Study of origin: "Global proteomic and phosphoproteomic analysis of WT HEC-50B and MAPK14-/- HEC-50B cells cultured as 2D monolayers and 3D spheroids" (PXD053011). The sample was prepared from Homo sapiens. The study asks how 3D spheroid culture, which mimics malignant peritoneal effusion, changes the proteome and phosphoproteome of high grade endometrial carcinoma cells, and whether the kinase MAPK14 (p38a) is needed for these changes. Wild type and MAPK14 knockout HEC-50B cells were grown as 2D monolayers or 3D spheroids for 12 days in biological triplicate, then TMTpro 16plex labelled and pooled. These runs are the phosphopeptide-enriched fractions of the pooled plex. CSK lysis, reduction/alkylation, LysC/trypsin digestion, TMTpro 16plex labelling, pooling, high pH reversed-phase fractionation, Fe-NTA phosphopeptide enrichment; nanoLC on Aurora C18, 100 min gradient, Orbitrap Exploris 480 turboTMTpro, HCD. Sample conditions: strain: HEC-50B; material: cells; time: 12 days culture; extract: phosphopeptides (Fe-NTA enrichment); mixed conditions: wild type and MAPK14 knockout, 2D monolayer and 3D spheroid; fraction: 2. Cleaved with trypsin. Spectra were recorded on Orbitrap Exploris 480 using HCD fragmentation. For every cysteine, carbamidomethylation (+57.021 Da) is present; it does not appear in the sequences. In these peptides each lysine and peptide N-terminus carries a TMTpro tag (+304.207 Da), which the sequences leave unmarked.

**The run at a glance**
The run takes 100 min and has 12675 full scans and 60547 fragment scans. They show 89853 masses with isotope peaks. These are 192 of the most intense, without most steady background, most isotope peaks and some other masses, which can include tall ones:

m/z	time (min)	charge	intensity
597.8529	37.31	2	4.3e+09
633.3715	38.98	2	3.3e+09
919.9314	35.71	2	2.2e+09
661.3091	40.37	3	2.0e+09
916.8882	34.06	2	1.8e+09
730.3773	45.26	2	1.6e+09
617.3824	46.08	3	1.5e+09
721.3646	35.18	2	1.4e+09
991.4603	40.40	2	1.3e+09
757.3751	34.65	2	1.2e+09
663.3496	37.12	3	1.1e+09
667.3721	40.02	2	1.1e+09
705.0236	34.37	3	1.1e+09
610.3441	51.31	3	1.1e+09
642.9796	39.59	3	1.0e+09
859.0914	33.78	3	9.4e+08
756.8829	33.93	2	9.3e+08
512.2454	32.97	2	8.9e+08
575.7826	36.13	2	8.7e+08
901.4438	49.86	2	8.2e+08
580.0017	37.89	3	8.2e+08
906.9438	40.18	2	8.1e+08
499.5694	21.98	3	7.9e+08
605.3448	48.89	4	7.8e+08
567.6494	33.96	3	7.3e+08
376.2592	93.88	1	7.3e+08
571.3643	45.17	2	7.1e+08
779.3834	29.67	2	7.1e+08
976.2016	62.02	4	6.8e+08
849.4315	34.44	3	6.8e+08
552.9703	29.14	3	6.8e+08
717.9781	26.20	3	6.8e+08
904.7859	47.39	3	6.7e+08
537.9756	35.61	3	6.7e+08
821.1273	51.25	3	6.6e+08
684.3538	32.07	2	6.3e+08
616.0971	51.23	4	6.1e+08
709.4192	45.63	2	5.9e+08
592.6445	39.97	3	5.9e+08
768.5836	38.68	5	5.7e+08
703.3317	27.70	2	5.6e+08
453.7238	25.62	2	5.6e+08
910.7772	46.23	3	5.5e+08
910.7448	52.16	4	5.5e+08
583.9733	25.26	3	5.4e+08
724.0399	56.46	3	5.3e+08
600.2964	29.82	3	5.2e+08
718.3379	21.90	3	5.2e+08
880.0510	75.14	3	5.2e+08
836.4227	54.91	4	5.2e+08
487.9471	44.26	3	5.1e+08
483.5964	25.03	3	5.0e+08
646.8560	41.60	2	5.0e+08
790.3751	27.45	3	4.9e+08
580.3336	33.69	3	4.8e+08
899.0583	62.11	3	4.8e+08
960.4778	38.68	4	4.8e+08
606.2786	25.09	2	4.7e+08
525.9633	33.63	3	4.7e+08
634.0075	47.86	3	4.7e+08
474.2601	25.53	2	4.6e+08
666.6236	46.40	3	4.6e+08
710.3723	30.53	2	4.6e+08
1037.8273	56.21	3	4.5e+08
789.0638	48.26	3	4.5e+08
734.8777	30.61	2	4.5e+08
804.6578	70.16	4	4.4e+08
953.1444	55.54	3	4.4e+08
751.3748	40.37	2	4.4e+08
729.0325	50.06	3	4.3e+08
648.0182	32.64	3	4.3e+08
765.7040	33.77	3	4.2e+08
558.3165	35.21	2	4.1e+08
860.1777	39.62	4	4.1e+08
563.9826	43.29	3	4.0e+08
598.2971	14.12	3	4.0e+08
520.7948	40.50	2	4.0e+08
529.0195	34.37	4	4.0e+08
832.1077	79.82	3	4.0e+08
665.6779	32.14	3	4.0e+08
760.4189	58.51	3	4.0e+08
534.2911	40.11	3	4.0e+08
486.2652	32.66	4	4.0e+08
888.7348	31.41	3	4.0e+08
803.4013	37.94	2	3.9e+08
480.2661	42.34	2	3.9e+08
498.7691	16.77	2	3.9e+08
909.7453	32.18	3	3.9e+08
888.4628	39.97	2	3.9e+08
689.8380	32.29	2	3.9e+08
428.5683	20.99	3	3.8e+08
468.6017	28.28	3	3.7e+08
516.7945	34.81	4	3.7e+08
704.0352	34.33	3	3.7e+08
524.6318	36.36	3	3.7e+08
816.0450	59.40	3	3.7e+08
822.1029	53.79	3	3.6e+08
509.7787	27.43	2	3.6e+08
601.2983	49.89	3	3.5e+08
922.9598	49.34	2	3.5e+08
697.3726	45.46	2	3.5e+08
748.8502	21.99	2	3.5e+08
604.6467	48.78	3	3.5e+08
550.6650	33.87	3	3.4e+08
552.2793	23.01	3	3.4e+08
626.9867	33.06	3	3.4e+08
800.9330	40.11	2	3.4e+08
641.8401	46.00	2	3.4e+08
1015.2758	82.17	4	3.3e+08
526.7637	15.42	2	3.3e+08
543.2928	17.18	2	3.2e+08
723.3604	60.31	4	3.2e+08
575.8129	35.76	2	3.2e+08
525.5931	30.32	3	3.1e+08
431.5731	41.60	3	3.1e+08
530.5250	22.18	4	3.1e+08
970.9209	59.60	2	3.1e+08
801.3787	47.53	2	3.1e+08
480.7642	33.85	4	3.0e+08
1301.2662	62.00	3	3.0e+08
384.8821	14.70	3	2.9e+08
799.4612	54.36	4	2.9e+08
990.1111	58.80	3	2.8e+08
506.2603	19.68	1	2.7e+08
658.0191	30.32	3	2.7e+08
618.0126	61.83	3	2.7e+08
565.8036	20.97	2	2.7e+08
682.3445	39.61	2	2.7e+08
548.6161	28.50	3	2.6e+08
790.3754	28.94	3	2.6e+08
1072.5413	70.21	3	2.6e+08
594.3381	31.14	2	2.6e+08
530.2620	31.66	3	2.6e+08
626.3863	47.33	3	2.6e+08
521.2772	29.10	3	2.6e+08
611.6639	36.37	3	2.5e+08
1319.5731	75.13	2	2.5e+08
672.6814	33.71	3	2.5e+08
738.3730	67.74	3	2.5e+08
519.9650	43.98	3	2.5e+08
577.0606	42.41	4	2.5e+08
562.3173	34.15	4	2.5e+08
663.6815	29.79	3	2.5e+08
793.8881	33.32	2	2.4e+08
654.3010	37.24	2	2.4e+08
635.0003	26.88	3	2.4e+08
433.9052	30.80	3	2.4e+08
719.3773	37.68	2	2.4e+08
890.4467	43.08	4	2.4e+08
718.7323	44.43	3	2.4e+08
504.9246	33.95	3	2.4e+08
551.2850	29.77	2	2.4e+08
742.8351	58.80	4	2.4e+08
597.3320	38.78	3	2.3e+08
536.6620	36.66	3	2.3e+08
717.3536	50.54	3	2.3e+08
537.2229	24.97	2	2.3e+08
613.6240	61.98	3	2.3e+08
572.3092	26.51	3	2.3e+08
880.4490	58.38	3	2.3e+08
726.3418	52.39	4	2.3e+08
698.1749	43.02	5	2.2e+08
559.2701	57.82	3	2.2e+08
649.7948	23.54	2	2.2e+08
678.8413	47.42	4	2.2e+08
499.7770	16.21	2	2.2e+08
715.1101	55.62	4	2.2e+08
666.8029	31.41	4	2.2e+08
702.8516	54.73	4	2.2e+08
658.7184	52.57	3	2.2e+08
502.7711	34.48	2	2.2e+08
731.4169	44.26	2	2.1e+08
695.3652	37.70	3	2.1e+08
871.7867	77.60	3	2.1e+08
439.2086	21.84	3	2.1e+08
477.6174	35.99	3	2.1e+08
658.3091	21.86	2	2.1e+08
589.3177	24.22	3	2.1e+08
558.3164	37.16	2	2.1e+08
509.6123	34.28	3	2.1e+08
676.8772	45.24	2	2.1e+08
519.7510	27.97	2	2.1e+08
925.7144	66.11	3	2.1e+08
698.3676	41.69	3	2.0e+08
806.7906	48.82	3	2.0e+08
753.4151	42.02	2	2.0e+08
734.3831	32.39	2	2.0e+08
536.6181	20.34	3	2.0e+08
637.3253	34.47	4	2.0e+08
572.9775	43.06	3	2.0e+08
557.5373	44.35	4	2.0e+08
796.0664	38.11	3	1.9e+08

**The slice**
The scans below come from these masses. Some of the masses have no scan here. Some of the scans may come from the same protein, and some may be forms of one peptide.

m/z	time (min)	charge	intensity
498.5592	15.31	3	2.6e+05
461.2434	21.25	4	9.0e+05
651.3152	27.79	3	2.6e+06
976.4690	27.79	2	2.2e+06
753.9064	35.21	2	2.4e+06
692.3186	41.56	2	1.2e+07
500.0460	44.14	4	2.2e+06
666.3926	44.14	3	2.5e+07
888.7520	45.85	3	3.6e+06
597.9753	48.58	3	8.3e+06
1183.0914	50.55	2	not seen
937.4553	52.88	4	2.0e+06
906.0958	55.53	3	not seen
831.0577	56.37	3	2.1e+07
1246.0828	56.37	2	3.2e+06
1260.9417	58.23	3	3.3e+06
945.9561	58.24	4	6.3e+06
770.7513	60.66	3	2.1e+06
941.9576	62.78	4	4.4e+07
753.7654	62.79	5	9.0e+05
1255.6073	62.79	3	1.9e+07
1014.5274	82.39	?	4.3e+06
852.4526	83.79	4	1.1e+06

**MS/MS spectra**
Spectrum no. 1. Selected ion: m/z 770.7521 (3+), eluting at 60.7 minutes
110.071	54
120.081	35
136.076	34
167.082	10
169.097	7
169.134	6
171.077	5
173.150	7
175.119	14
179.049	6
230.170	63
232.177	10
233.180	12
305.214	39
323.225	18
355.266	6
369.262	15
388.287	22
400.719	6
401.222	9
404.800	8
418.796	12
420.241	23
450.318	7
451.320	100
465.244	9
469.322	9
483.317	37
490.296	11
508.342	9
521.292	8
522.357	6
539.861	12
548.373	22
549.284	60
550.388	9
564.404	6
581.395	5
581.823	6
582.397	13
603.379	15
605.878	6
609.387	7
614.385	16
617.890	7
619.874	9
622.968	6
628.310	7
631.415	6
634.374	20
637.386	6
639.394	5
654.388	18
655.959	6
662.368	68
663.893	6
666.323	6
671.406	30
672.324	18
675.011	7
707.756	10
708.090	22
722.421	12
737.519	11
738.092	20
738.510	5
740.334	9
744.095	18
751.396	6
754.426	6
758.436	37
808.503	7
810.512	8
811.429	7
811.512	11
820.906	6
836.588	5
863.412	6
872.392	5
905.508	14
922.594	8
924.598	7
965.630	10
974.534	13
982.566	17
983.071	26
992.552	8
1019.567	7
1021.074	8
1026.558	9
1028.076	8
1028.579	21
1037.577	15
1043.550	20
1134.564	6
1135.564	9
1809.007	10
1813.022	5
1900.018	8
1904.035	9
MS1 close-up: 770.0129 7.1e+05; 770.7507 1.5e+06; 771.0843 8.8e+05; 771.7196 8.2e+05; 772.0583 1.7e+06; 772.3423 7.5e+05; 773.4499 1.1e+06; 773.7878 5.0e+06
Explained peaks: 451.320 is y1 | 614.385 is y2 | 671.406 is y3 | 758.436 is y4 | 905.508 is y5 | 737.519 is b1 | 369.262 is b1^2 | 836.588 is b2 | 418.796 is b2^2 | 965.630 is b3 | 483.317 is b3^2 | 539.861 is b4^2 | 619.874 is b5^2 | 974.534 is y6-H3PO4 | 1134.564 is y7-H3PO4 | 738.092 is precursor-H3PO4^3 | 120.081 is imm. F | 136.076 is imm. Y | 305.214 is intact tag
First choice: KVELCS[Phospho]FSGYK
Reliability: high
Next best: none

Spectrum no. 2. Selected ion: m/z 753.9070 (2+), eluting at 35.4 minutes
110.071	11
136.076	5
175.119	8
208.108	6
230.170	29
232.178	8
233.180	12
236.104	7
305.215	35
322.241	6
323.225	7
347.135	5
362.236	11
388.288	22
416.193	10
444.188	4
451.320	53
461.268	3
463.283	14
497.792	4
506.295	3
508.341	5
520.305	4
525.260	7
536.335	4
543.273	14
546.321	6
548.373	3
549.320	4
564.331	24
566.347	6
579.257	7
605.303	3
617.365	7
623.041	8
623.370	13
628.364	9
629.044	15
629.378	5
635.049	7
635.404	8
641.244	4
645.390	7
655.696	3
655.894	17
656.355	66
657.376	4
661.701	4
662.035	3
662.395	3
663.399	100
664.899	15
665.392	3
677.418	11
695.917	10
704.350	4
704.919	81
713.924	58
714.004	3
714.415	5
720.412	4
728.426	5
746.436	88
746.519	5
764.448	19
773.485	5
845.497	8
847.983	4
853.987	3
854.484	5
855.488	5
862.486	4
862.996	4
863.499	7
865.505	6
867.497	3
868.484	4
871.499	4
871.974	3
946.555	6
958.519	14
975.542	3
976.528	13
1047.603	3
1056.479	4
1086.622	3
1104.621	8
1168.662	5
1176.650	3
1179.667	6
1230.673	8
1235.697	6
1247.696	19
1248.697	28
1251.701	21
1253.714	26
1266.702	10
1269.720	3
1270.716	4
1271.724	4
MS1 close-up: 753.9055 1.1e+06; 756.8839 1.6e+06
Explained peaks: 451.320 is y1 | 566.347 is y2 | 362.236 is b1 | 463.283 is b2 | 564.331 is b3 | 663.399 is b4 | 549.320 is y2-NH3 | 845.497 is y5-H3PO4 | 946.555 is y6-H3PO4 | 1047.603 is y7-H3PO4 | 546.321 is b3-H2O | 645.390 is b4-H2O | 746.436 is b5-H3PO4 | 958.519 is b7-H3PO4 | 536.335 is a3 | 635.404 is a4 | 704.919 is precursor-H3PO4^2 | 305.215 is intact tag
First choice: GTTVT[Phospho]PDK
Reliability: fairly high
Next best: GTT[Phospho]VTPDK (very low)
The fragments leave the site open.

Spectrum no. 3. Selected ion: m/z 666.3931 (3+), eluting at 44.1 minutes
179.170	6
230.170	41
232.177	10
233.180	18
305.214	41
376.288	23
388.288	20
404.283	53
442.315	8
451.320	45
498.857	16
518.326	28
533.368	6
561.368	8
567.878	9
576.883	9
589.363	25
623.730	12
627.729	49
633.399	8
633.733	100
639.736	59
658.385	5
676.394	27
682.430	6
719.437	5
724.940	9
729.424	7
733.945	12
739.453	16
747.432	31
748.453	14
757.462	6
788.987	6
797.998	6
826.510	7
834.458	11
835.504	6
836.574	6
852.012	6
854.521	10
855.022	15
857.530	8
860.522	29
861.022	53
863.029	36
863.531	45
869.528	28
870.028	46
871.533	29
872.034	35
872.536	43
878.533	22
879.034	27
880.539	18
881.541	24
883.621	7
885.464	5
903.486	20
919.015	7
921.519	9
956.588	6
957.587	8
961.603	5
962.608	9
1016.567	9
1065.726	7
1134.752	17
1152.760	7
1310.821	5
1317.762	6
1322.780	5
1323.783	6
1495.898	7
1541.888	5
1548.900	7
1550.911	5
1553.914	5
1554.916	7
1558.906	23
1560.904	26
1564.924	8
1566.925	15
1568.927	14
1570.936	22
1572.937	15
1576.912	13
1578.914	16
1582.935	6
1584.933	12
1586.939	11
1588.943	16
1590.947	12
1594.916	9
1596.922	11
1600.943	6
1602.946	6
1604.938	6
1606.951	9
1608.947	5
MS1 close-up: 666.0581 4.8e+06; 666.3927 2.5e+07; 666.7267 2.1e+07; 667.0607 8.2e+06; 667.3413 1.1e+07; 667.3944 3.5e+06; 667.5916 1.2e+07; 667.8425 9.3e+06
Explained peaks: 451.320 is y1 | 883.621 is y2 | 442.315 is y2^2 | 498.857 is y3^2 | 404.283 is b1 | 518.326 is b2 | 589.363 is b3 | 676.394 is b4 | 747.432 is b5 | 834.458 is b6 | 1065.726 is y4-H3PO4 | 533.368 is y4-H3PO4^2 | 1152.760 is y5-H3PO4 | 576.883 is y5-H3PO4^2 | 1310.821 is y7-H3PO4 | 1495.898 is y9-H3PO4 | 748.453 is y9-H3PO4^2 | 658.385 is b4-H2O | 729.424 is b5-H2O | 903.486 is b7-H3PO4 | 1016.567 is b8-H3PO4 | 724.940 is b9-H3PO4^2 | 376.288 is a1 | 561.368 is a3 | 719.437 is a5 | 633.733 is precursor-H3PO4^3 | 305.214 is intact tag
First choice: VNASASS[Phospho]LKK
Reliability: high
Next best: none

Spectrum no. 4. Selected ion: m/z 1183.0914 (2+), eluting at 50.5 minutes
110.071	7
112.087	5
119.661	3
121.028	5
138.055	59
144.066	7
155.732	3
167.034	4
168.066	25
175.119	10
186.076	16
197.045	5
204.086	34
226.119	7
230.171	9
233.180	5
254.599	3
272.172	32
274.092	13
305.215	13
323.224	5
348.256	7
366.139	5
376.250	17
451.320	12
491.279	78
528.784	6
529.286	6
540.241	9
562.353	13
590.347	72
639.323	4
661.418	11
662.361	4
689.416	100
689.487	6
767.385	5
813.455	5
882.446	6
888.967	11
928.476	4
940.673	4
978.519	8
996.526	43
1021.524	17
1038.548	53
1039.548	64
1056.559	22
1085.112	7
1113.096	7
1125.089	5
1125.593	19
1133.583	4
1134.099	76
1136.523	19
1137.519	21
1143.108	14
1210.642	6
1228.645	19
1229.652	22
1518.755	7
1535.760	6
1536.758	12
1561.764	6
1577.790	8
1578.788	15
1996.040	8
Explained peaks: 175.119 is y1 | 272.172 is y2 | 1136.523 is y9 | 376.250 is b1 | 491.279 is b2 | 590.347 is b3 | 689.416 is b4 | 1228.645 is b9 | 1038.548 is y9-H3PO4 | 1577.790 is y14-H3PO4 | 1210.642 is b9-H2O | 348.256 is a1 | 562.353 is a3 | 661.418 is a4 | 540.241 is internal PQQAD | 112.087 is imm. R-NH3 | 305.215 is intact tag | 1039.548 is y9-H3PO4 13C | 1137.519 is y9 13C | 1229.652 is b9 13C | 1578.788 is y14-H3PO4 13C
First choice: ADVVPQQADPEFPRAS[Phospho]PR with an M+1 precursor
Reliability: fairly high
Next best: none

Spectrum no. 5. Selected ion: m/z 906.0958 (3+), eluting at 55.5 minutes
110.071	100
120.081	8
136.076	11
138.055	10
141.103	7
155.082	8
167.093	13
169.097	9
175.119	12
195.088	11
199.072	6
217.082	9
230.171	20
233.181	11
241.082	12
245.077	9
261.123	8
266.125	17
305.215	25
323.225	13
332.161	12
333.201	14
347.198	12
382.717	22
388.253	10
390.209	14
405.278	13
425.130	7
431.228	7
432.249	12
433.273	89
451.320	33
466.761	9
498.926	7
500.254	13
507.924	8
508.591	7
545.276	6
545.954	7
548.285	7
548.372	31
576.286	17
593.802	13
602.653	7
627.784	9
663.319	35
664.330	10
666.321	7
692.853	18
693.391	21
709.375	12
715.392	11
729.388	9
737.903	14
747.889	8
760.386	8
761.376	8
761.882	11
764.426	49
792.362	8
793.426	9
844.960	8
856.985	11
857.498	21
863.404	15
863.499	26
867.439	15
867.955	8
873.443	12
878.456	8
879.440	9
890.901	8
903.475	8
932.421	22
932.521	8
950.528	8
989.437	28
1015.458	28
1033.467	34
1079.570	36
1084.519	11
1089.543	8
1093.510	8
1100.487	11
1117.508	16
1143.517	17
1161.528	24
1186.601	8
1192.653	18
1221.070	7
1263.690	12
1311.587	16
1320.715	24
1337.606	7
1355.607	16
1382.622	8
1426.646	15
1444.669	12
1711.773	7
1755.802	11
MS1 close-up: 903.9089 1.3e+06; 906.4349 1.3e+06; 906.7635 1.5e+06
Explained peaks: 175.119 is y1 | 390.209 is y4 | 576.286 is y5 | 663.319 is y6 | 332.161 is y6^2 | 792.362 is y7 | 863.404 is y8 | 433.273 is b1 | 693.391 is b3 | 764.426 is b4 | 863.499 is b5 | 950.528 is b6 | 1079.570 is b7 | 1192.653 is b8 | 1263.690 is b9 | 1320.715 is b10 | 729.388 is b11^2 | 793.426 is b12^2 | 932.421 is y9-H3PO4 | 1033.467 is y10-H3PO4 | 1161.528 is y11-H3PO4 | 1355.607 is y13-H3PO4 | 1426.646 is y14-H3PO4 | 1755.802 is y17-H3PO4 | 1093.510 is y21-H3PO4^2 | 932.521 is b6-H2O | 878.456 is b14-H3PO4^2 | 405.278 is a1 | 873.443 is precursor-H3PO4^3 | 167.093 is internal GH-CO | 195.088 is internal GH | 199.072 is internal SE-H2O | 217.082 is internal SE | 261.123 is internal PY | 266.125 is internal HQ | 431.228 is internal PYAV | 110.071 is imm. H | 136.076 is imm. Y | 305.215 is intact tag
First choice: QPYAVSELAGHQTS[Phospho]AESWGTGR
Reliability: fairly high
Next best: none

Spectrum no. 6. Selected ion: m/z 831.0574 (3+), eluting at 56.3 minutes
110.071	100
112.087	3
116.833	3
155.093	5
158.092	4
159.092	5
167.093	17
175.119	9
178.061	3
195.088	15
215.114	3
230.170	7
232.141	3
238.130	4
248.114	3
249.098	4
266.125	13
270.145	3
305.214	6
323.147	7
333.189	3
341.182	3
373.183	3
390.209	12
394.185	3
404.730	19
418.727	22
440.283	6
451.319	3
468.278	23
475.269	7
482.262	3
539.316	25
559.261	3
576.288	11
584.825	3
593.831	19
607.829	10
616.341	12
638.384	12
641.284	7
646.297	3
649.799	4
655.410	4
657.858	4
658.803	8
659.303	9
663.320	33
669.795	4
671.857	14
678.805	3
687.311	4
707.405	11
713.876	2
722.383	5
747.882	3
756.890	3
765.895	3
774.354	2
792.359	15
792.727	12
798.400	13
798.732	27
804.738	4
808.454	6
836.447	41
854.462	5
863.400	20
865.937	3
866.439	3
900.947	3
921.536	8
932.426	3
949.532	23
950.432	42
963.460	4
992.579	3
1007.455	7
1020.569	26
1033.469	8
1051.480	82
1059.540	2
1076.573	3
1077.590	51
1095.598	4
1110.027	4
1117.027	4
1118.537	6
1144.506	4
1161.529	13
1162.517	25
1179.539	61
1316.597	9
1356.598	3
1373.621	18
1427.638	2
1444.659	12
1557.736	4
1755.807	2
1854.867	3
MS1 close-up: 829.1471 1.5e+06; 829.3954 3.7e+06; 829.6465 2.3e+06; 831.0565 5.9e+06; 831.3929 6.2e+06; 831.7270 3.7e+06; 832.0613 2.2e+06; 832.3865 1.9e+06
Relative to scan 5, this peptide measures about 225.12 Da lighter. Recurring here: that scan's y1, y4, y5, y6, y7 and y8. Moved by the same mass: that scan's b3 to 468.278 (b1 here), b4 to 539.316 (b2 here), b5 to 638.384 (b3 here).
Explained peaks: 175.119 is y1 | 232.141 is y2 | 333.189 is y3 | 390.209 is y4 | 576.288 is y5 | 663.320 is y6 | 792.359 is y7 | 863.400 is y8 | 950.432 is y9 | 1051.480 is y10 | 1179.539 is y11 | 1316.597 is y12 | 658.803 is y12^2 | 1373.621 is y13 | 687.311 is y13^2 | 1444.659 is y14 | 1557.736 is y15 | 468.278 is b1 | 539.316 is b2 | 638.384 is b3 | 1118.537 is b7 | 158.092 is y1-NH3 | 215.114 is y2-NH3 | 373.183 is y4-NH3 | 559.261 is y5-NH3 | 646.297 is y6-NH3 | 774.354 is y7-H2O | 932.426 is y9-H2O | 1033.469 is y10-H2O | 1161.529 is y11-H2O | 1162.517 is y11-NH3 | 649.799 is y12-H2O^2 | 1356.598 is y13-NH3 | 678.805 is y13-NH3^2 | 1427.638 is y14-NH3 | 1755.807 is y17-H3PO4 | 1854.867 is y18-H3PO4 | 963.460 is y19-H3PO4^2 | 707.405 is b4-H3PO4 | 836.447 is b5-H3PO4 | 949.532 is b6-H3PO4 | 1020.569 is b7-H3PO4 | 1077.590 is b8-H3PO4 | 607.829 is b9-H3PO4^2 | 671.857 is b10-H3PO4^2 | 722.383 is b11-H3PO4^2 | 765.895 is b12-H3PO4^2 | 865.937 is b14-H3PO4^2 | 440.283 is a1 | 798.400 is precursor-H3PO4^3 | 167.093 is internal GH-CO | 195.088 is internal GH | 238.130 is internal HQ-CO | 266.125 is internal HQ | 323.147 is internal GHQ | 394.185 is internal AGHQ | 110.071 is imm. H | 112.087 is imm. R-NH3 | 159.092 is imm. W | 305.214 is intact tag | 659.303 is y12^2 13C | 798.732 is precursor-H3PO4^3 13C | 866.439 is b14-H3PO4^2 13C
First choice: YAVS[Phospho]ELAGHQTSAESWGTGR
Reliability: high
Next best: none

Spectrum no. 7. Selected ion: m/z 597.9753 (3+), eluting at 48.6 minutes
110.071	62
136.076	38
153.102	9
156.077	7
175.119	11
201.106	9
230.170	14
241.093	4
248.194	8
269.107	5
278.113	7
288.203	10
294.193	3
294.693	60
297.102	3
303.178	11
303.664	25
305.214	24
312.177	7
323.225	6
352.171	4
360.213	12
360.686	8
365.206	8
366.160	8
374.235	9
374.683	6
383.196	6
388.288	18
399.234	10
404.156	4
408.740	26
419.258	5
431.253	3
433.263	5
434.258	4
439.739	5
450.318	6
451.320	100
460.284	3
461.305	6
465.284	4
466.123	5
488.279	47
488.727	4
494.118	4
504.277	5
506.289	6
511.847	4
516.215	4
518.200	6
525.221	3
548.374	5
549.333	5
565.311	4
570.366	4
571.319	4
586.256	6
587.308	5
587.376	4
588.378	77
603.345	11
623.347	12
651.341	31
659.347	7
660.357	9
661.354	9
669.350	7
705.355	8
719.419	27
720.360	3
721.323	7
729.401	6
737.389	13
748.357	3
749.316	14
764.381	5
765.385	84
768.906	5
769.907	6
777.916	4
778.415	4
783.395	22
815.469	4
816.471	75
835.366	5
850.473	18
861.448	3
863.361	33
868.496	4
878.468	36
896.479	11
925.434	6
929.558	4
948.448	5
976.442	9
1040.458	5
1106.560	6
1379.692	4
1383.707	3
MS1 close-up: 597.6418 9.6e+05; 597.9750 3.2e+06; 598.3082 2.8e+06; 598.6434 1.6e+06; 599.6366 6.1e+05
Explained peaks: 451.320 is y1 | 588.378 is y2 | 294.693 is y2^2 | 719.419 is y3 | 360.213 is y3^2 | 816.471 is y4 | 408.740 is y4^2 | 929.558 is y5 | 465.284 is y5^2 | 586.256 is b2 | 749.316 is b3 | 863.361 is b4 | 976.442 is b5 | 570.366 is y2-H2O | 488.279 is b2-H3PO4 | 651.341 is b3-H3PO4 | 765.385 is b4-H3PO4 | 878.468 is b5-H3PO4 | 1106.560 is b7-H3PO4 | 721.323 is a3 | 835.366 is a4 | 948.448 is a5 | 565.311 is precursor-H3PO4^3 | 269.107 is internal MH | 278.113 is internal NY | 366.160 is internal PMH | 110.071 is imm. H | 136.076 is imm. Y | 305.214 is intact tag
First choice: S[Phospho]NYNLPMHK
Reliability: high
Next best: none

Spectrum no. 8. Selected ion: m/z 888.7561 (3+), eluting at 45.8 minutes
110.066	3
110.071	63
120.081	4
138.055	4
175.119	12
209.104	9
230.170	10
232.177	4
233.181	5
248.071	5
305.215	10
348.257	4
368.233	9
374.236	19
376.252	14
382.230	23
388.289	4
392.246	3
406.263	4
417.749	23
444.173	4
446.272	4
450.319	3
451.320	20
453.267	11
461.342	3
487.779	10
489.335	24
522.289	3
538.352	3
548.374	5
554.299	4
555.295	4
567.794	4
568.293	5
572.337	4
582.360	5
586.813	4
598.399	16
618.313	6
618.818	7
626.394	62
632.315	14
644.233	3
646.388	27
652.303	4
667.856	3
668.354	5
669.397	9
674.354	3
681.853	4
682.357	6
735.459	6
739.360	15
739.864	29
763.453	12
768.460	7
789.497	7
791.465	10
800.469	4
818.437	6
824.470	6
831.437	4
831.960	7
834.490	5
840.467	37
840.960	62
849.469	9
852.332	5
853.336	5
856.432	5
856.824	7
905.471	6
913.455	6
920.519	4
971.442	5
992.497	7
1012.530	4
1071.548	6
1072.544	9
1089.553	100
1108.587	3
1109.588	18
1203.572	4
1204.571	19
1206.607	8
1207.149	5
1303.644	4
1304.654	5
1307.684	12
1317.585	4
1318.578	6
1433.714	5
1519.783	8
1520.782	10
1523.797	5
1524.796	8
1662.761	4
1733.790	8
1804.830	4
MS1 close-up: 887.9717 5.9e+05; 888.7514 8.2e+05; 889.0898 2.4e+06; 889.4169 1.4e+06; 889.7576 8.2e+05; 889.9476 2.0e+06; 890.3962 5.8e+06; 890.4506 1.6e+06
Explained peaks: 175.119 is y1 | 446.272 is y4 | 646.388 is y6 | 818.437 is y8 | 905.471 is y9 | 992.497 is y10 | 1089.553 is y11 | 1204.571 is y12 | 1303.644 is y13 | 376.252 is b1 | 489.335 is b2 | 626.394 is b3 | 763.453 is b4 | 382.230 is b4^2 | 834.490 is b5 | 417.749 is b5^2 | 453.267 is b6^2 | 1071.548 is y11-H2O | 487.779 is b7-H3PO4^2 | 567.794 is b8-H3PO4^2 | 632.315 is b9-H3PO4^2 | 681.853 is b10-H3PO4^2 | 739.360 is b11-H3PO4^2 | 348.257 is a1 | 461.342 is a2 | 598.399 is a3 | 735.459 is a4 | 209.104 is internal HA | 444.173 is internal PSSGD | 110.071 is imm. H | 305.215 is intact tag | 568.293 is b8-H3PO4^2 13C | 682.357 is b10-H3PO4^2 13C | 1304.654 is y13 13C
First choice: ALHHAAS[Phospho]CEVDPSSGDSISLAR
Reliability: high
Next best: none

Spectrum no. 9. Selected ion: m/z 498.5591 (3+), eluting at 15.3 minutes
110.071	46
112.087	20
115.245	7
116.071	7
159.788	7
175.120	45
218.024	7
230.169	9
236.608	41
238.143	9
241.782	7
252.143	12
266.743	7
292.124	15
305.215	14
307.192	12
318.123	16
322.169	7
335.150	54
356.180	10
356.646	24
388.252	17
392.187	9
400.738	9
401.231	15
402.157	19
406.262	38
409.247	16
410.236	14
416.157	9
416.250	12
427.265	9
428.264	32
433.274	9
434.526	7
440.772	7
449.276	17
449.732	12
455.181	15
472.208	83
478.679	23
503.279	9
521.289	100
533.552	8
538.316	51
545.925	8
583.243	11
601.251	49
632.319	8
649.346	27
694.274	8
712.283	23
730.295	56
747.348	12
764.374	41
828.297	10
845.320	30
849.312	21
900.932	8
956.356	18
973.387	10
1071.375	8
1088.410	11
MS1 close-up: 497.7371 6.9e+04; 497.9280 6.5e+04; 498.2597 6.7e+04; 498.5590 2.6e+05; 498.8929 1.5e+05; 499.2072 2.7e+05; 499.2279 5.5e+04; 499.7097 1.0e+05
Explained peaks: 175.120 is y1 | 335.150 is y2 | 472.208 is y3 | 236.608 is y3^2 | 601.251 is y4 | 730.295 is y5 | 845.320 is y6 | 973.387 is y7 | 1088.410 is y8 | 406.262 is b1 | 521.289 is b2 | 649.346 is b3 | 764.374 is b4 | 318.123 is y2-NH3 | 455.181 is y3-NH3 | 583.243 is y4-H2O | 292.124 is y4-H2O^2 | 712.283 is y5-H2O | 356.646 is y5-H2O^2 | 828.297 is y6-NH3 | 956.356 is y7-NH3 | 478.679 is y7-NH3^2 | 1071.375 is y8-NH3 | 503.279 is b2-H2O | 632.319 is b3-NH3 | 747.348 is b4-NH3 | 110.071 is imm. H | 112.087 is imm. R-NH3 | 305.215 is intact tag
First choice: TDQDEEHCR
Reliability: high
Next best: none

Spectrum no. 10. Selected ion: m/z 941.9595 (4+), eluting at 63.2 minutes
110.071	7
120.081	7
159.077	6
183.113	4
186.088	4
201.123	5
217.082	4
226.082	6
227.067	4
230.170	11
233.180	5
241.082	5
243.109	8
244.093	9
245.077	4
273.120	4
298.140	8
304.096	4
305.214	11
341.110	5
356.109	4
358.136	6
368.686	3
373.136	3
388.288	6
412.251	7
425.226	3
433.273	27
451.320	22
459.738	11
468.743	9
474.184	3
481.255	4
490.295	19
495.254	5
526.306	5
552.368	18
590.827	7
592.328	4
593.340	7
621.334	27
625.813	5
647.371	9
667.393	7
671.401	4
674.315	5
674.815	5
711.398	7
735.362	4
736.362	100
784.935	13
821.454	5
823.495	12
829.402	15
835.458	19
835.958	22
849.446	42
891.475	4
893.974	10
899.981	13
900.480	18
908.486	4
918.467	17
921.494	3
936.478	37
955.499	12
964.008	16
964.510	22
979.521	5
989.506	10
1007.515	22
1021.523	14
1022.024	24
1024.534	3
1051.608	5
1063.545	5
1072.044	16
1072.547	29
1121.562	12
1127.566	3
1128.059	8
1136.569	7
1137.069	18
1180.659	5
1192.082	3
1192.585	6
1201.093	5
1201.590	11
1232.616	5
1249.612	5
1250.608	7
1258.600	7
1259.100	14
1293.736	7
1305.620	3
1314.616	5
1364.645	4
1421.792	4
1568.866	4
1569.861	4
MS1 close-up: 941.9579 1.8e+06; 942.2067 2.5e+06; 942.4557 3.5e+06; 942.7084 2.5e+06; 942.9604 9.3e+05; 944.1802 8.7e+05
Explained peaks: 451.320 is y1 | 552.368 is y2 | 667.393 is y3 | 823.495 is y4 | 412.251 is y4^2 | 1051.608 is y6 | 526.306 is y6^2 | 1180.659 is y7 | 590.827 is y7^2 | 1293.736 is y8 | 647.371 is y8^2 | 1421.792 is y9 | 711.398 is y9^2 | 1568.866 is y10 | 784.935 is y10^2 | 835.458 is y11^2 | 899.981 is y12^2 | 964.008 is y13^2 | 1021.523 is y14^2 | 1072.044 is y15^2 | 1136.569 is y16^2 | 1201.093 is y17^2 | 1258.600 is y18^2 | 433.273 is b1 | 490.295 is b2 | 621.334 is b3 | 736.362 is b4 | 849.446 is b5 | 936.478 is b6 | 1007.515 is b7 | 1121.562 is b8 | 1249.612 is b9 | 1364.645 is b10 | 921.494 is y5-NH3 | 955.499 is y13-NH3^2 | 1127.566 is y16-H2O^2 | 1128.059 is y16-NH3^2 | 1192.082 is y17-H2O^2 | 1192.585 is y17-NH3^2 | 918.467 is b6-H2O | 989.506 is b7-H2O | 593.340 is a3 | 821.454 is a5 | 908.486 is a6 | 979.521 is a7 | 159.077 is internal SA | 183.113 is internal LS-H2O | 186.088 is internal AN | 201.123 is internal LS | 217.082 is internal TD | 227.067 is internal DE-H2O | 243.109 is internal NQ | 244.093 is internal QD | 245.077 is internal DE | 273.120 is internal SAN | 304.096 is internal GMD | 358.136 is internal NQD | 373.136 is internal QDE | 474.184 is internal ETDQ | 120.081 is imm. F | 305.214 is intact tag | 835.958 is y11^2 13C | 900.480 is y12^2 13C | 964.510 is y13^2 13C | 1022.024 is y14^2 13C | 1072.547 is y15^2 13C | 1137.069 is y16^2 13C | 1201.590 is y17^2 13C | 1250.608 is b9 13C | 1259.100 is y18^2 13C | 1569.861 is y10 13C
First choice: QGMDLSANQDEETDQETFQLEIDRDTK
Reliability: high
Next best: none

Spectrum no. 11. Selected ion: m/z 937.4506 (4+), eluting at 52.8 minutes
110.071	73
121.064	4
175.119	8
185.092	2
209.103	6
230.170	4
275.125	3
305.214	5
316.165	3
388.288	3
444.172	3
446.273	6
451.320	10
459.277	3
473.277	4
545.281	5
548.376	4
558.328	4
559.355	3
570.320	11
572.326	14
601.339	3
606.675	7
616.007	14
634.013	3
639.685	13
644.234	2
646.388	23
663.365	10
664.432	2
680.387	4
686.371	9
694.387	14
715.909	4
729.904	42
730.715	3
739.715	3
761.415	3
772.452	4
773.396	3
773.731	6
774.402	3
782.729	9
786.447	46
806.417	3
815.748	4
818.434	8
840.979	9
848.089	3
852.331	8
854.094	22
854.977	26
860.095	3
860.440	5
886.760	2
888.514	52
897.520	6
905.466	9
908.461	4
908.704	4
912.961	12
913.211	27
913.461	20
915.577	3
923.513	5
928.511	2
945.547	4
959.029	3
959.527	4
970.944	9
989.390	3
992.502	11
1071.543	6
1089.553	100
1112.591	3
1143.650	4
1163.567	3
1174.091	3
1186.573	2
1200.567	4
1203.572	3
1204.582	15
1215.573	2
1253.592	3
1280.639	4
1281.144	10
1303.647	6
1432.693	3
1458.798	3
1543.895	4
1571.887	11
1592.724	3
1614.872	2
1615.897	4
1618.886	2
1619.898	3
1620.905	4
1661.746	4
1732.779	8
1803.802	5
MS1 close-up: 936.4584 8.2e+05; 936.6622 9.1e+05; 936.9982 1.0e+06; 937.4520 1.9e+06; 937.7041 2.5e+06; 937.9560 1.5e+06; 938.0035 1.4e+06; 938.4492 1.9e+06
Relative to scan 8, the neutral mass is about 1082.53 Da heavier. Recurring here: that scan's y4, y6, y8, y9, y10, y11, y12 and y13. Moved by the same mass, divided by the ion's charge: that scan's b1 to 1458.798 (b11 here), b2 to 1571.887 (b12 here), b4^2 to 923.513 (b14^2 here), b5^2 to 959.029 (b15^2 here).
Explained peaks: 175.119 is y1 | 446.273 is y4 | 559.355 is y5 | 646.388 is y6 | 761.415 is y7 | 818.434 is y8 | 905.466 is y9 | 992.502 is y10 | 1089.553 is y11 | 545.281 is y11^2 | 1204.582 is y12 | 1303.647 is y13 | 1432.693 is y14 | 1592.724 is y15 | 945.547 is b6 | 473.277 is b6^2 | 1143.650 is b8 | 572.326 is b8^2 | 694.387 is b10^2 | 1458.798 is b11 | 729.904 is b11^2 | 1571.887 is b12 | 786.447 is b12^2 | 854.977 is b13^2 | 570.320 is b13^3 | 923.513 is b14^2 | 616.007 is b14^3 | 959.029 is b15^2 | 639.685 is b15^3 | 663.365 is b16^3 | 886.760 is b21^3 | 1071.543 is y11-H2O | 1186.573 is y12-H2O | 1661.746 is y16-H3PO4 | 1732.779 is y17-H3PO4 | 970.944 is y19-H3PO4^2 | 1253.592 is y24-H3PO4^2 | 928.511 is b6-NH3 | 1280.639 is b21-H3PO4^2 | 1543.895 is a12 | 912.961 is precursor-H3PO4^4 | 185.092 is internal PS | 209.103 is internal HA | 275.125 is internal HH | 316.165 is internal PFA | 444.172 is internal PSSGD | 110.071 is imm. H | 305.214 is intact tag | 913.211 is precursor-H3PO4^4 13C | 913.461 is precursor-H3PO4^4 13C2 | 959.527 is b15^2 13C | 1281.144 is b21-H3PO4^2 13C
First choice: TRPASQPTPFALHHAAS[Phospho]CEVDPSSGDSISLAR
Reliability: high
Next best: none

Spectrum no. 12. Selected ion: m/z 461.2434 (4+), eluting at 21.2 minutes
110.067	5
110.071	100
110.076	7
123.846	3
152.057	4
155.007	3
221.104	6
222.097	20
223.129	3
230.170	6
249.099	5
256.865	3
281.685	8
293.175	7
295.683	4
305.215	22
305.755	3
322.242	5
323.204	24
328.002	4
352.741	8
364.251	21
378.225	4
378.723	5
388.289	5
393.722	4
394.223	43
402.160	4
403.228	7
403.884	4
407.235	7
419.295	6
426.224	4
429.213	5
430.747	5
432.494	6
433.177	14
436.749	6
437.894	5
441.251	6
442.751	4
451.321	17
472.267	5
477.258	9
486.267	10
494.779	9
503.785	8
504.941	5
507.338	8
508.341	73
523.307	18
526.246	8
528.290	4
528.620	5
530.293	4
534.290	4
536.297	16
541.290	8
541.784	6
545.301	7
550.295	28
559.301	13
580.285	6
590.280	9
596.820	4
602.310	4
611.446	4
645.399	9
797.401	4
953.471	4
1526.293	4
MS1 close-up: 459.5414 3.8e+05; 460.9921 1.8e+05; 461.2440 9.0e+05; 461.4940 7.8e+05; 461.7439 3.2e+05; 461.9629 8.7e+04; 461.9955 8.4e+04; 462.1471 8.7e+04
Explained peaks: 451.321 is y1 | 508.341 is y2 | 645.399 is y3 | 323.204 is y3^2 | 430.747 is y5^2 | 295.683 is b2^2 | 378.723 is y4-NH3^2 | 394.223 is b4-H3PO4^2 | 442.751 is b5-H3PO4^2 | 486.267 is b6-H3PO4^2 | 526.246 is b6-H2O^2 | 550.295 is b7-H3PO4^2 | 590.280 is b7-H2O^2 | 436.749 is precursor-H3PO4^4 | 110.071 is imm. H | 305.215 is intact tag
First choice: REQS[Phospho]PSQHGK
Reliability: high
Next best: none

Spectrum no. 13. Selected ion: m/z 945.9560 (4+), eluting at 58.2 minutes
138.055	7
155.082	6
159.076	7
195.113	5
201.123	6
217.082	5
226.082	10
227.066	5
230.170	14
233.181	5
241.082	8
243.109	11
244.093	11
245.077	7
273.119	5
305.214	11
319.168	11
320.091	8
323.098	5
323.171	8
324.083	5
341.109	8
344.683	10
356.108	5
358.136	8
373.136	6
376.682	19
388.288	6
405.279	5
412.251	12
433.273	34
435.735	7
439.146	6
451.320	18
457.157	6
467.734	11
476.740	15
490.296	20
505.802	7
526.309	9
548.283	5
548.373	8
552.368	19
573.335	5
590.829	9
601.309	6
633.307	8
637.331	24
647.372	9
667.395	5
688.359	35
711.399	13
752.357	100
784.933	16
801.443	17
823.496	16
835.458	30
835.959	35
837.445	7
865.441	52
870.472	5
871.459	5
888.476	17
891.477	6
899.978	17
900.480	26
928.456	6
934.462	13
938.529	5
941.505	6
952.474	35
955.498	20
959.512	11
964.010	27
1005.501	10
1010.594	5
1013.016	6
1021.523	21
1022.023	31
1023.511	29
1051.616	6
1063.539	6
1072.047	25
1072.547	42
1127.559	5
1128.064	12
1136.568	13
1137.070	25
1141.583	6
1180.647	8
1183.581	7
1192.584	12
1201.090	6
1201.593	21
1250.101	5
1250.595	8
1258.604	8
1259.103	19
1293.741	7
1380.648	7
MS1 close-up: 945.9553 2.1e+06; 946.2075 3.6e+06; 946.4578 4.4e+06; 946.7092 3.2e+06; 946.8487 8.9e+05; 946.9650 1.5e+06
Against scan 10, the neutral mass is about 15.99 Da heavier. Recurring here: that scan's y11^2, y12^2, y13^2, y14^2, y15^2, y16^2, y17^2 and y18^2. Shifted by that mass: scan 10's b3 to 637.331, b4 to 752.357, b5 to 865.441, b6 to 952.474, b7 to 1023.511.
Explained peaks: 451.320 is y1 | 552.368 is y2 | 667.395 is y3 | 823.496 is y4 | 412.251 is y4^2 | 938.529 is y5 | 1051.616 is y6 | 526.309 is y6^2 | 1180.647 is y7 | 590.829 is y7^2 | 1293.741 is y8 | 647.372 is y8^2 | 711.399 is y9^2 | 784.933 is y10^2 | 835.458 is y11^2 | 899.978 is y12^2 | 964.010 is y13^2 | 1021.523 is y14^2 | 1072.047 is y15^2 | 1136.568 is y16^2 | 1201.090 is y17^2 | 1258.604 is y18^2 | 433.273 is b1 | 490.296 is b2 | 637.331 is b3 | 752.357 is b4 | 865.441 is b5 | 952.474 is b6 | 1023.511 is b7 | 1380.648 is b10 | 955.498 is y13-NH3^2 | 1013.016 is y14-NH3^2 | 1063.539 is y15-NH3^2 | 1127.559 is y16-H2O^2 | 1128.064 is y16-NH3^2 | 1192.584 is y17-NH3^2 | 1250.101 is y18-NH3^2 | 573.335 is b3-CH4SO | 688.359 is b4-CH4SO | 801.443 is b5-CH4SO | 888.476 is b6-CH4SO | 934.462 is b6-H2O | 959.512 is b7-CH4SO | 1005.501 is b7-H2O | 405.279 is a1 | 837.445 is a5 | 159.076 is internal SA | 201.123 is internal LS | 217.082 is internal TD | 227.066 is internal DE-H2O | 243.109 is internal NQ | 244.093 is internal QD | 245.077 is internal DE | 273.119 is internal SAN | 320.091 is internal GM[Oxidation]D | 358.136 is internal NQD | 373.136 is internal QDE | 305.214 is intact tag | 835.959 is y11^2 13C | 900.480 is y12^2 13C | 1022.023 is y14^2 13C | 1072.547 is y15^2 13C | 1137.070 is y16^2 13C | 1250.595 is y18-NH3^2 13C | 1259.103 is y18^2 13C
First choice: QGM[Oxidation]DLSANQDEETDQETFQLEIDRDTK
Reliability: high
Next best: none

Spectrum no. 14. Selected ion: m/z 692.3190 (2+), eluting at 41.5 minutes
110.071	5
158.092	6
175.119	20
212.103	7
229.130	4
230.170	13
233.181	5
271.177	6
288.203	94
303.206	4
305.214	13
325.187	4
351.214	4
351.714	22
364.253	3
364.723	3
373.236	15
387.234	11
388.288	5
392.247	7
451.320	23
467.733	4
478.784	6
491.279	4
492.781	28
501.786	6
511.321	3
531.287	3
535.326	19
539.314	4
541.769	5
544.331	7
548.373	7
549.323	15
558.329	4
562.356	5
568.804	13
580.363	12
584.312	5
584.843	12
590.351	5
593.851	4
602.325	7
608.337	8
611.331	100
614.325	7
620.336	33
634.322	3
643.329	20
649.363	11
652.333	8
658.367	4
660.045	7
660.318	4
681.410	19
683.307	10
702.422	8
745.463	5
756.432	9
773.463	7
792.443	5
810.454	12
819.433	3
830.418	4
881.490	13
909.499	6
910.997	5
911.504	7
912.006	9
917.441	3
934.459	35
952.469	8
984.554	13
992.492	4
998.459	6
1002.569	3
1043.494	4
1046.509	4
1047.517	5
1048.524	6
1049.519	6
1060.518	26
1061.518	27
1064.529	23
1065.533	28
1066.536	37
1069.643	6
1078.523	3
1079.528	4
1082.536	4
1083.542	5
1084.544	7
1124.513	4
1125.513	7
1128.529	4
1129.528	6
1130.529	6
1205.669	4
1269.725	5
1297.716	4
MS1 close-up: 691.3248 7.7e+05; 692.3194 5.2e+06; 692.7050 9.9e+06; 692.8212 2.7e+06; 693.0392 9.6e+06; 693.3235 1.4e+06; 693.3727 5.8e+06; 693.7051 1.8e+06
Explained peaks: 175.119 is y1 | 288.203 is y2 | 531.287 is y4 | 392.247 is b1 | 539.314 is b2 | 158.092 is y1-NH3 | 271.177 is y2-NH3 | 614.325 is y5-CH4SO | 660.318 is y5-H2O | 608.337 is b3-H3PO4 | 998.459 is b6-H3PO4 | 364.253 is a1 | 511.321 is a2 | 643.329 is precursor-H3PO4^2 | 683.307 is precursor-H2O^2 | 305.214 is intact tag
First choice: SFS[Phospho]M[Oxidation]QDLR
Reliability: high
Next best: none

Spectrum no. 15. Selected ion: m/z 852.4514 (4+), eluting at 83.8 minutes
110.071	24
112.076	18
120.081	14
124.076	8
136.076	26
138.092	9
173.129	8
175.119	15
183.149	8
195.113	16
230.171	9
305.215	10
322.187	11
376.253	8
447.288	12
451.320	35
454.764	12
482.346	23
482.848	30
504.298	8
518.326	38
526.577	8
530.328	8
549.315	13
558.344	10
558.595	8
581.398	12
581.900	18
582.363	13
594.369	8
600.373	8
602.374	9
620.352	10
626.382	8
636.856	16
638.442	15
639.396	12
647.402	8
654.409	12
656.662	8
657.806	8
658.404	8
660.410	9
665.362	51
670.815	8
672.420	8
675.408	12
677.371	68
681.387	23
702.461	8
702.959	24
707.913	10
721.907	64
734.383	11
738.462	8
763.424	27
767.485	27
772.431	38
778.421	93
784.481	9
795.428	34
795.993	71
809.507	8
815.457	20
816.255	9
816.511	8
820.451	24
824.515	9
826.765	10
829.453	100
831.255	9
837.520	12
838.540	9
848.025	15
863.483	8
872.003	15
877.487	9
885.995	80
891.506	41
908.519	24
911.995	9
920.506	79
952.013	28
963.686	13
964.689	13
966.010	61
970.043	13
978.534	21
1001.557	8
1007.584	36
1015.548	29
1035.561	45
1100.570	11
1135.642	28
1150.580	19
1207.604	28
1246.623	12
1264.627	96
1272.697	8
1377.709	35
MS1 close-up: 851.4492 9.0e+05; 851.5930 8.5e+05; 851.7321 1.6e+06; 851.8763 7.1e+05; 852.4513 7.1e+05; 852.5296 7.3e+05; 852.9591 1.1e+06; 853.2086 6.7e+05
Explained peaks: 175.119 is y1 | 322.187 is y2 | 549.315 is y4 | 620.352 is y5 | 677.371 is y6 | 778.421 is y7 | 891.506 is y8 | 978.534 is y9 | 1035.561 is y10 | 1150.580 is y11 | 1207.604 is y12 | 1264.627 is y13 | 1377.709 is y14 | 376.253 is b1 | 447.288 is b2 | 518.326 is b3 | 681.387 is b4 | 795.428 is b5 | 908.519 is b6 | 1007.584 is b7 | 1135.642 is b8 | 1272.697 is b9 | 636.856 is b9^2 | 665.362 is b10^2 | 721.907 is b11^2 | 772.431 is b12^2 | 829.453 is b13^2 | 885.995 is b14^2 | 966.010 is b15^2 | 1015.548 is b16^2 | 1246.623 is y13-H2O | 763.424 is b12-H2O^2 | 820.451 is b13-H2O^2 | 877.487 is b14-NH3^2 | 110.071 is imm. H | 120.081 is imm. F | 136.076 is imm. Y | 305.215 is intact tag
First choice: AAAYNLVQHGITNLCVIGGDGSLTGANIFR
Reliability: high
Next best: none

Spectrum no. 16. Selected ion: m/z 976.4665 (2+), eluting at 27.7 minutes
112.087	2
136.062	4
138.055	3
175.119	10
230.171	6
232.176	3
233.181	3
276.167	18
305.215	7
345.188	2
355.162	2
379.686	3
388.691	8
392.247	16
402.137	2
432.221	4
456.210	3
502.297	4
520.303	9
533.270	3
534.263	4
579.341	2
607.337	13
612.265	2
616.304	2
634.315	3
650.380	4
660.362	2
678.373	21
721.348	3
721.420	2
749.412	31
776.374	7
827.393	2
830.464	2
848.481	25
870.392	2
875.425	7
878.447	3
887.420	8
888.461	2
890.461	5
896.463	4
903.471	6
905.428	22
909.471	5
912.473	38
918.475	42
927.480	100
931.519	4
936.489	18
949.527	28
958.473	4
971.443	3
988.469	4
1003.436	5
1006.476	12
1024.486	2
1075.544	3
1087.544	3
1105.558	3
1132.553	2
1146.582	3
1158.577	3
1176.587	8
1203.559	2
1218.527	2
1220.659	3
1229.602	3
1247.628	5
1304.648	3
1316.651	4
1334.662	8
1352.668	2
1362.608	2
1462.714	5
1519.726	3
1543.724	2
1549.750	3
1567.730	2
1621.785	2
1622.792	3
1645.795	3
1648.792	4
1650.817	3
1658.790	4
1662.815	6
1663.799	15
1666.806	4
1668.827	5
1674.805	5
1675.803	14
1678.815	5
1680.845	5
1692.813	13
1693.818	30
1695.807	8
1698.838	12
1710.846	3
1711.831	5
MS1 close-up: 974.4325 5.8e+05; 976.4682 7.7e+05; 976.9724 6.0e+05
Explained peaks: 175.119 is y1 | 276.167 is y2 | 392.247 is b1 | 520.303 is b2 | 607.337 is b3 | 678.373 is b4 | 749.412 is b5 | 848.481 is b6 | 949.527 is b7 | 345.188 is y3-H3PO4 | 432.221 is y4-H3PO4 | 533.270 is y5-H3PO4 | 634.315 is y6-H3PO4 | 721.348 is y7-H3PO4 | 905.428 is y9-H3PO4 | 1006.476 is y10-H3PO4 | 1105.558 is y11-H3PO4 | 1176.587 is y12-H3PO4 | 1247.628 is y13-H3PO4 | 1334.662 is y14-H3PO4 | 1462.714 is y15-H3PO4 | 502.297 is b2-H2O | 660.362 is b4-H2O | 830.464 is b6-H2O | 931.519 is b7-H2O | 579.341 is a3 | 650.380 is a4 | 721.420 is a5 | 927.480 is precursor-H3PO4^2 | 112.087 is imm. R-NH3 | 305.215 is intact tag
First choice: SQSAAVTPSSTTSS[Phospho]TR
Reliability: fairly high
Next best: SQSAAVTPSSTTS[Phospho]STR (very low)
The fragments leave the site open.

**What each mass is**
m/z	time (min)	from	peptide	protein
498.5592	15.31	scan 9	TDQDEEHCR	ADRM1
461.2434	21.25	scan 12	REQS[Phospho]PSQHGK	CAMSAP1
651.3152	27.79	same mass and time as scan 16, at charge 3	SQSAAVTPSSTTSS[Phospho]TR (site uncertain)	ADRM1
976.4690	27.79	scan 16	SQSAAVTPSSTTSS[Phospho]TR (site uncertain)	ADRM1
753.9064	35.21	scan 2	GTTVT[Phospho]PDK (site uncertain)	ADRM1
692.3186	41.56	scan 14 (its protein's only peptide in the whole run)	SFS[Phospho]M[Oxidation]QDLR	REEP4 (rests on one peptide)
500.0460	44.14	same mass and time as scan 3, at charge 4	VNASASS[Phospho]LKK	FSCN1
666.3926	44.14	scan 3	VNASASS[Phospho]LKK	FSCN1
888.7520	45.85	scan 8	ALHHAAS[Phospho]CEVDPSSGDSISLAR	CAMSAP1
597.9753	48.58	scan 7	S[Phospho]NYNLPMHK	RPL4
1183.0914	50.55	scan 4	ADVVPQQADPEFPRAS[Phospho]PR with an M+1 precursor	CAMSAP1
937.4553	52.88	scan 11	TRPASQPTPFALHHAAS[Phospho]CEVDPSSGDSISLAR	CAMSAP1
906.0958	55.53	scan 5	QPYAVSELAGHQTS[Phospho]AESWGTGR	RPL4
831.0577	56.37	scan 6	YAVS[Phospho]ELAGHQTSAESWGTGR	RPL4
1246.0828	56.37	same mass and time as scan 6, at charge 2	YAVS[Phospho]ELAGHQTSAESWGTGR	RPL4
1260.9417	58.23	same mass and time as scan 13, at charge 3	QGM[Oxidation]DLSANQDEETDQETFQLEIDRDTK	FSCN1
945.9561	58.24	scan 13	QGM[Oxidation]DLSANQDEETDQETFQLEIDRDTK	FSCN1
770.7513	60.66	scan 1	KVELCS[Phospho]FSGYK	RPL24
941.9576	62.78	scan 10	QGMDLSANQDEETDQETFQLEIDRDTK	FSCN1
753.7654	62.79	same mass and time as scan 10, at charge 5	QGMDLSANQDEETDQETFQLEIDRDTK	FSCN1
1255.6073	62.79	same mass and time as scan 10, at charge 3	QGMDLSANQDEETDQETFQLEIDRDTK	FSCN1
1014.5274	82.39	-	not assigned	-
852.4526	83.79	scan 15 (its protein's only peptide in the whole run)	AAAYNLVQHGITNLCVIGGDGSLTGANIFR	PFKL (rests on one peptide)

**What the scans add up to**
- Scans 2, 9 and 16: 3 peptides of Proteasomal ubiquitin receptor ADRM1 (ADRM1, Q16186). These scans cover residues 35-42, 114-122 and 211-226 of its 407 residues.
- Scans 3, 10 and 13: 2 peptides of Fascin (FSCN1, Q16658). These scans cover residues 33-42 and 277-303 of its 493 residues.
- Scans 4, 8, 11 and 12: 4 peptides of Calmodulin-regulated spectrin-associated protein 1 (CAMSAP1, Q5T5Y3). These scans cover residues 466-497, 548-565 and 859-868 of its 1602 residues.
- Scans 5, 6 and 7: 3 peptides of Large ribosomal subunit protein uL4 (RPL4, P36578). These scans cover residues 50-71 and 275-283 of its 427 residues.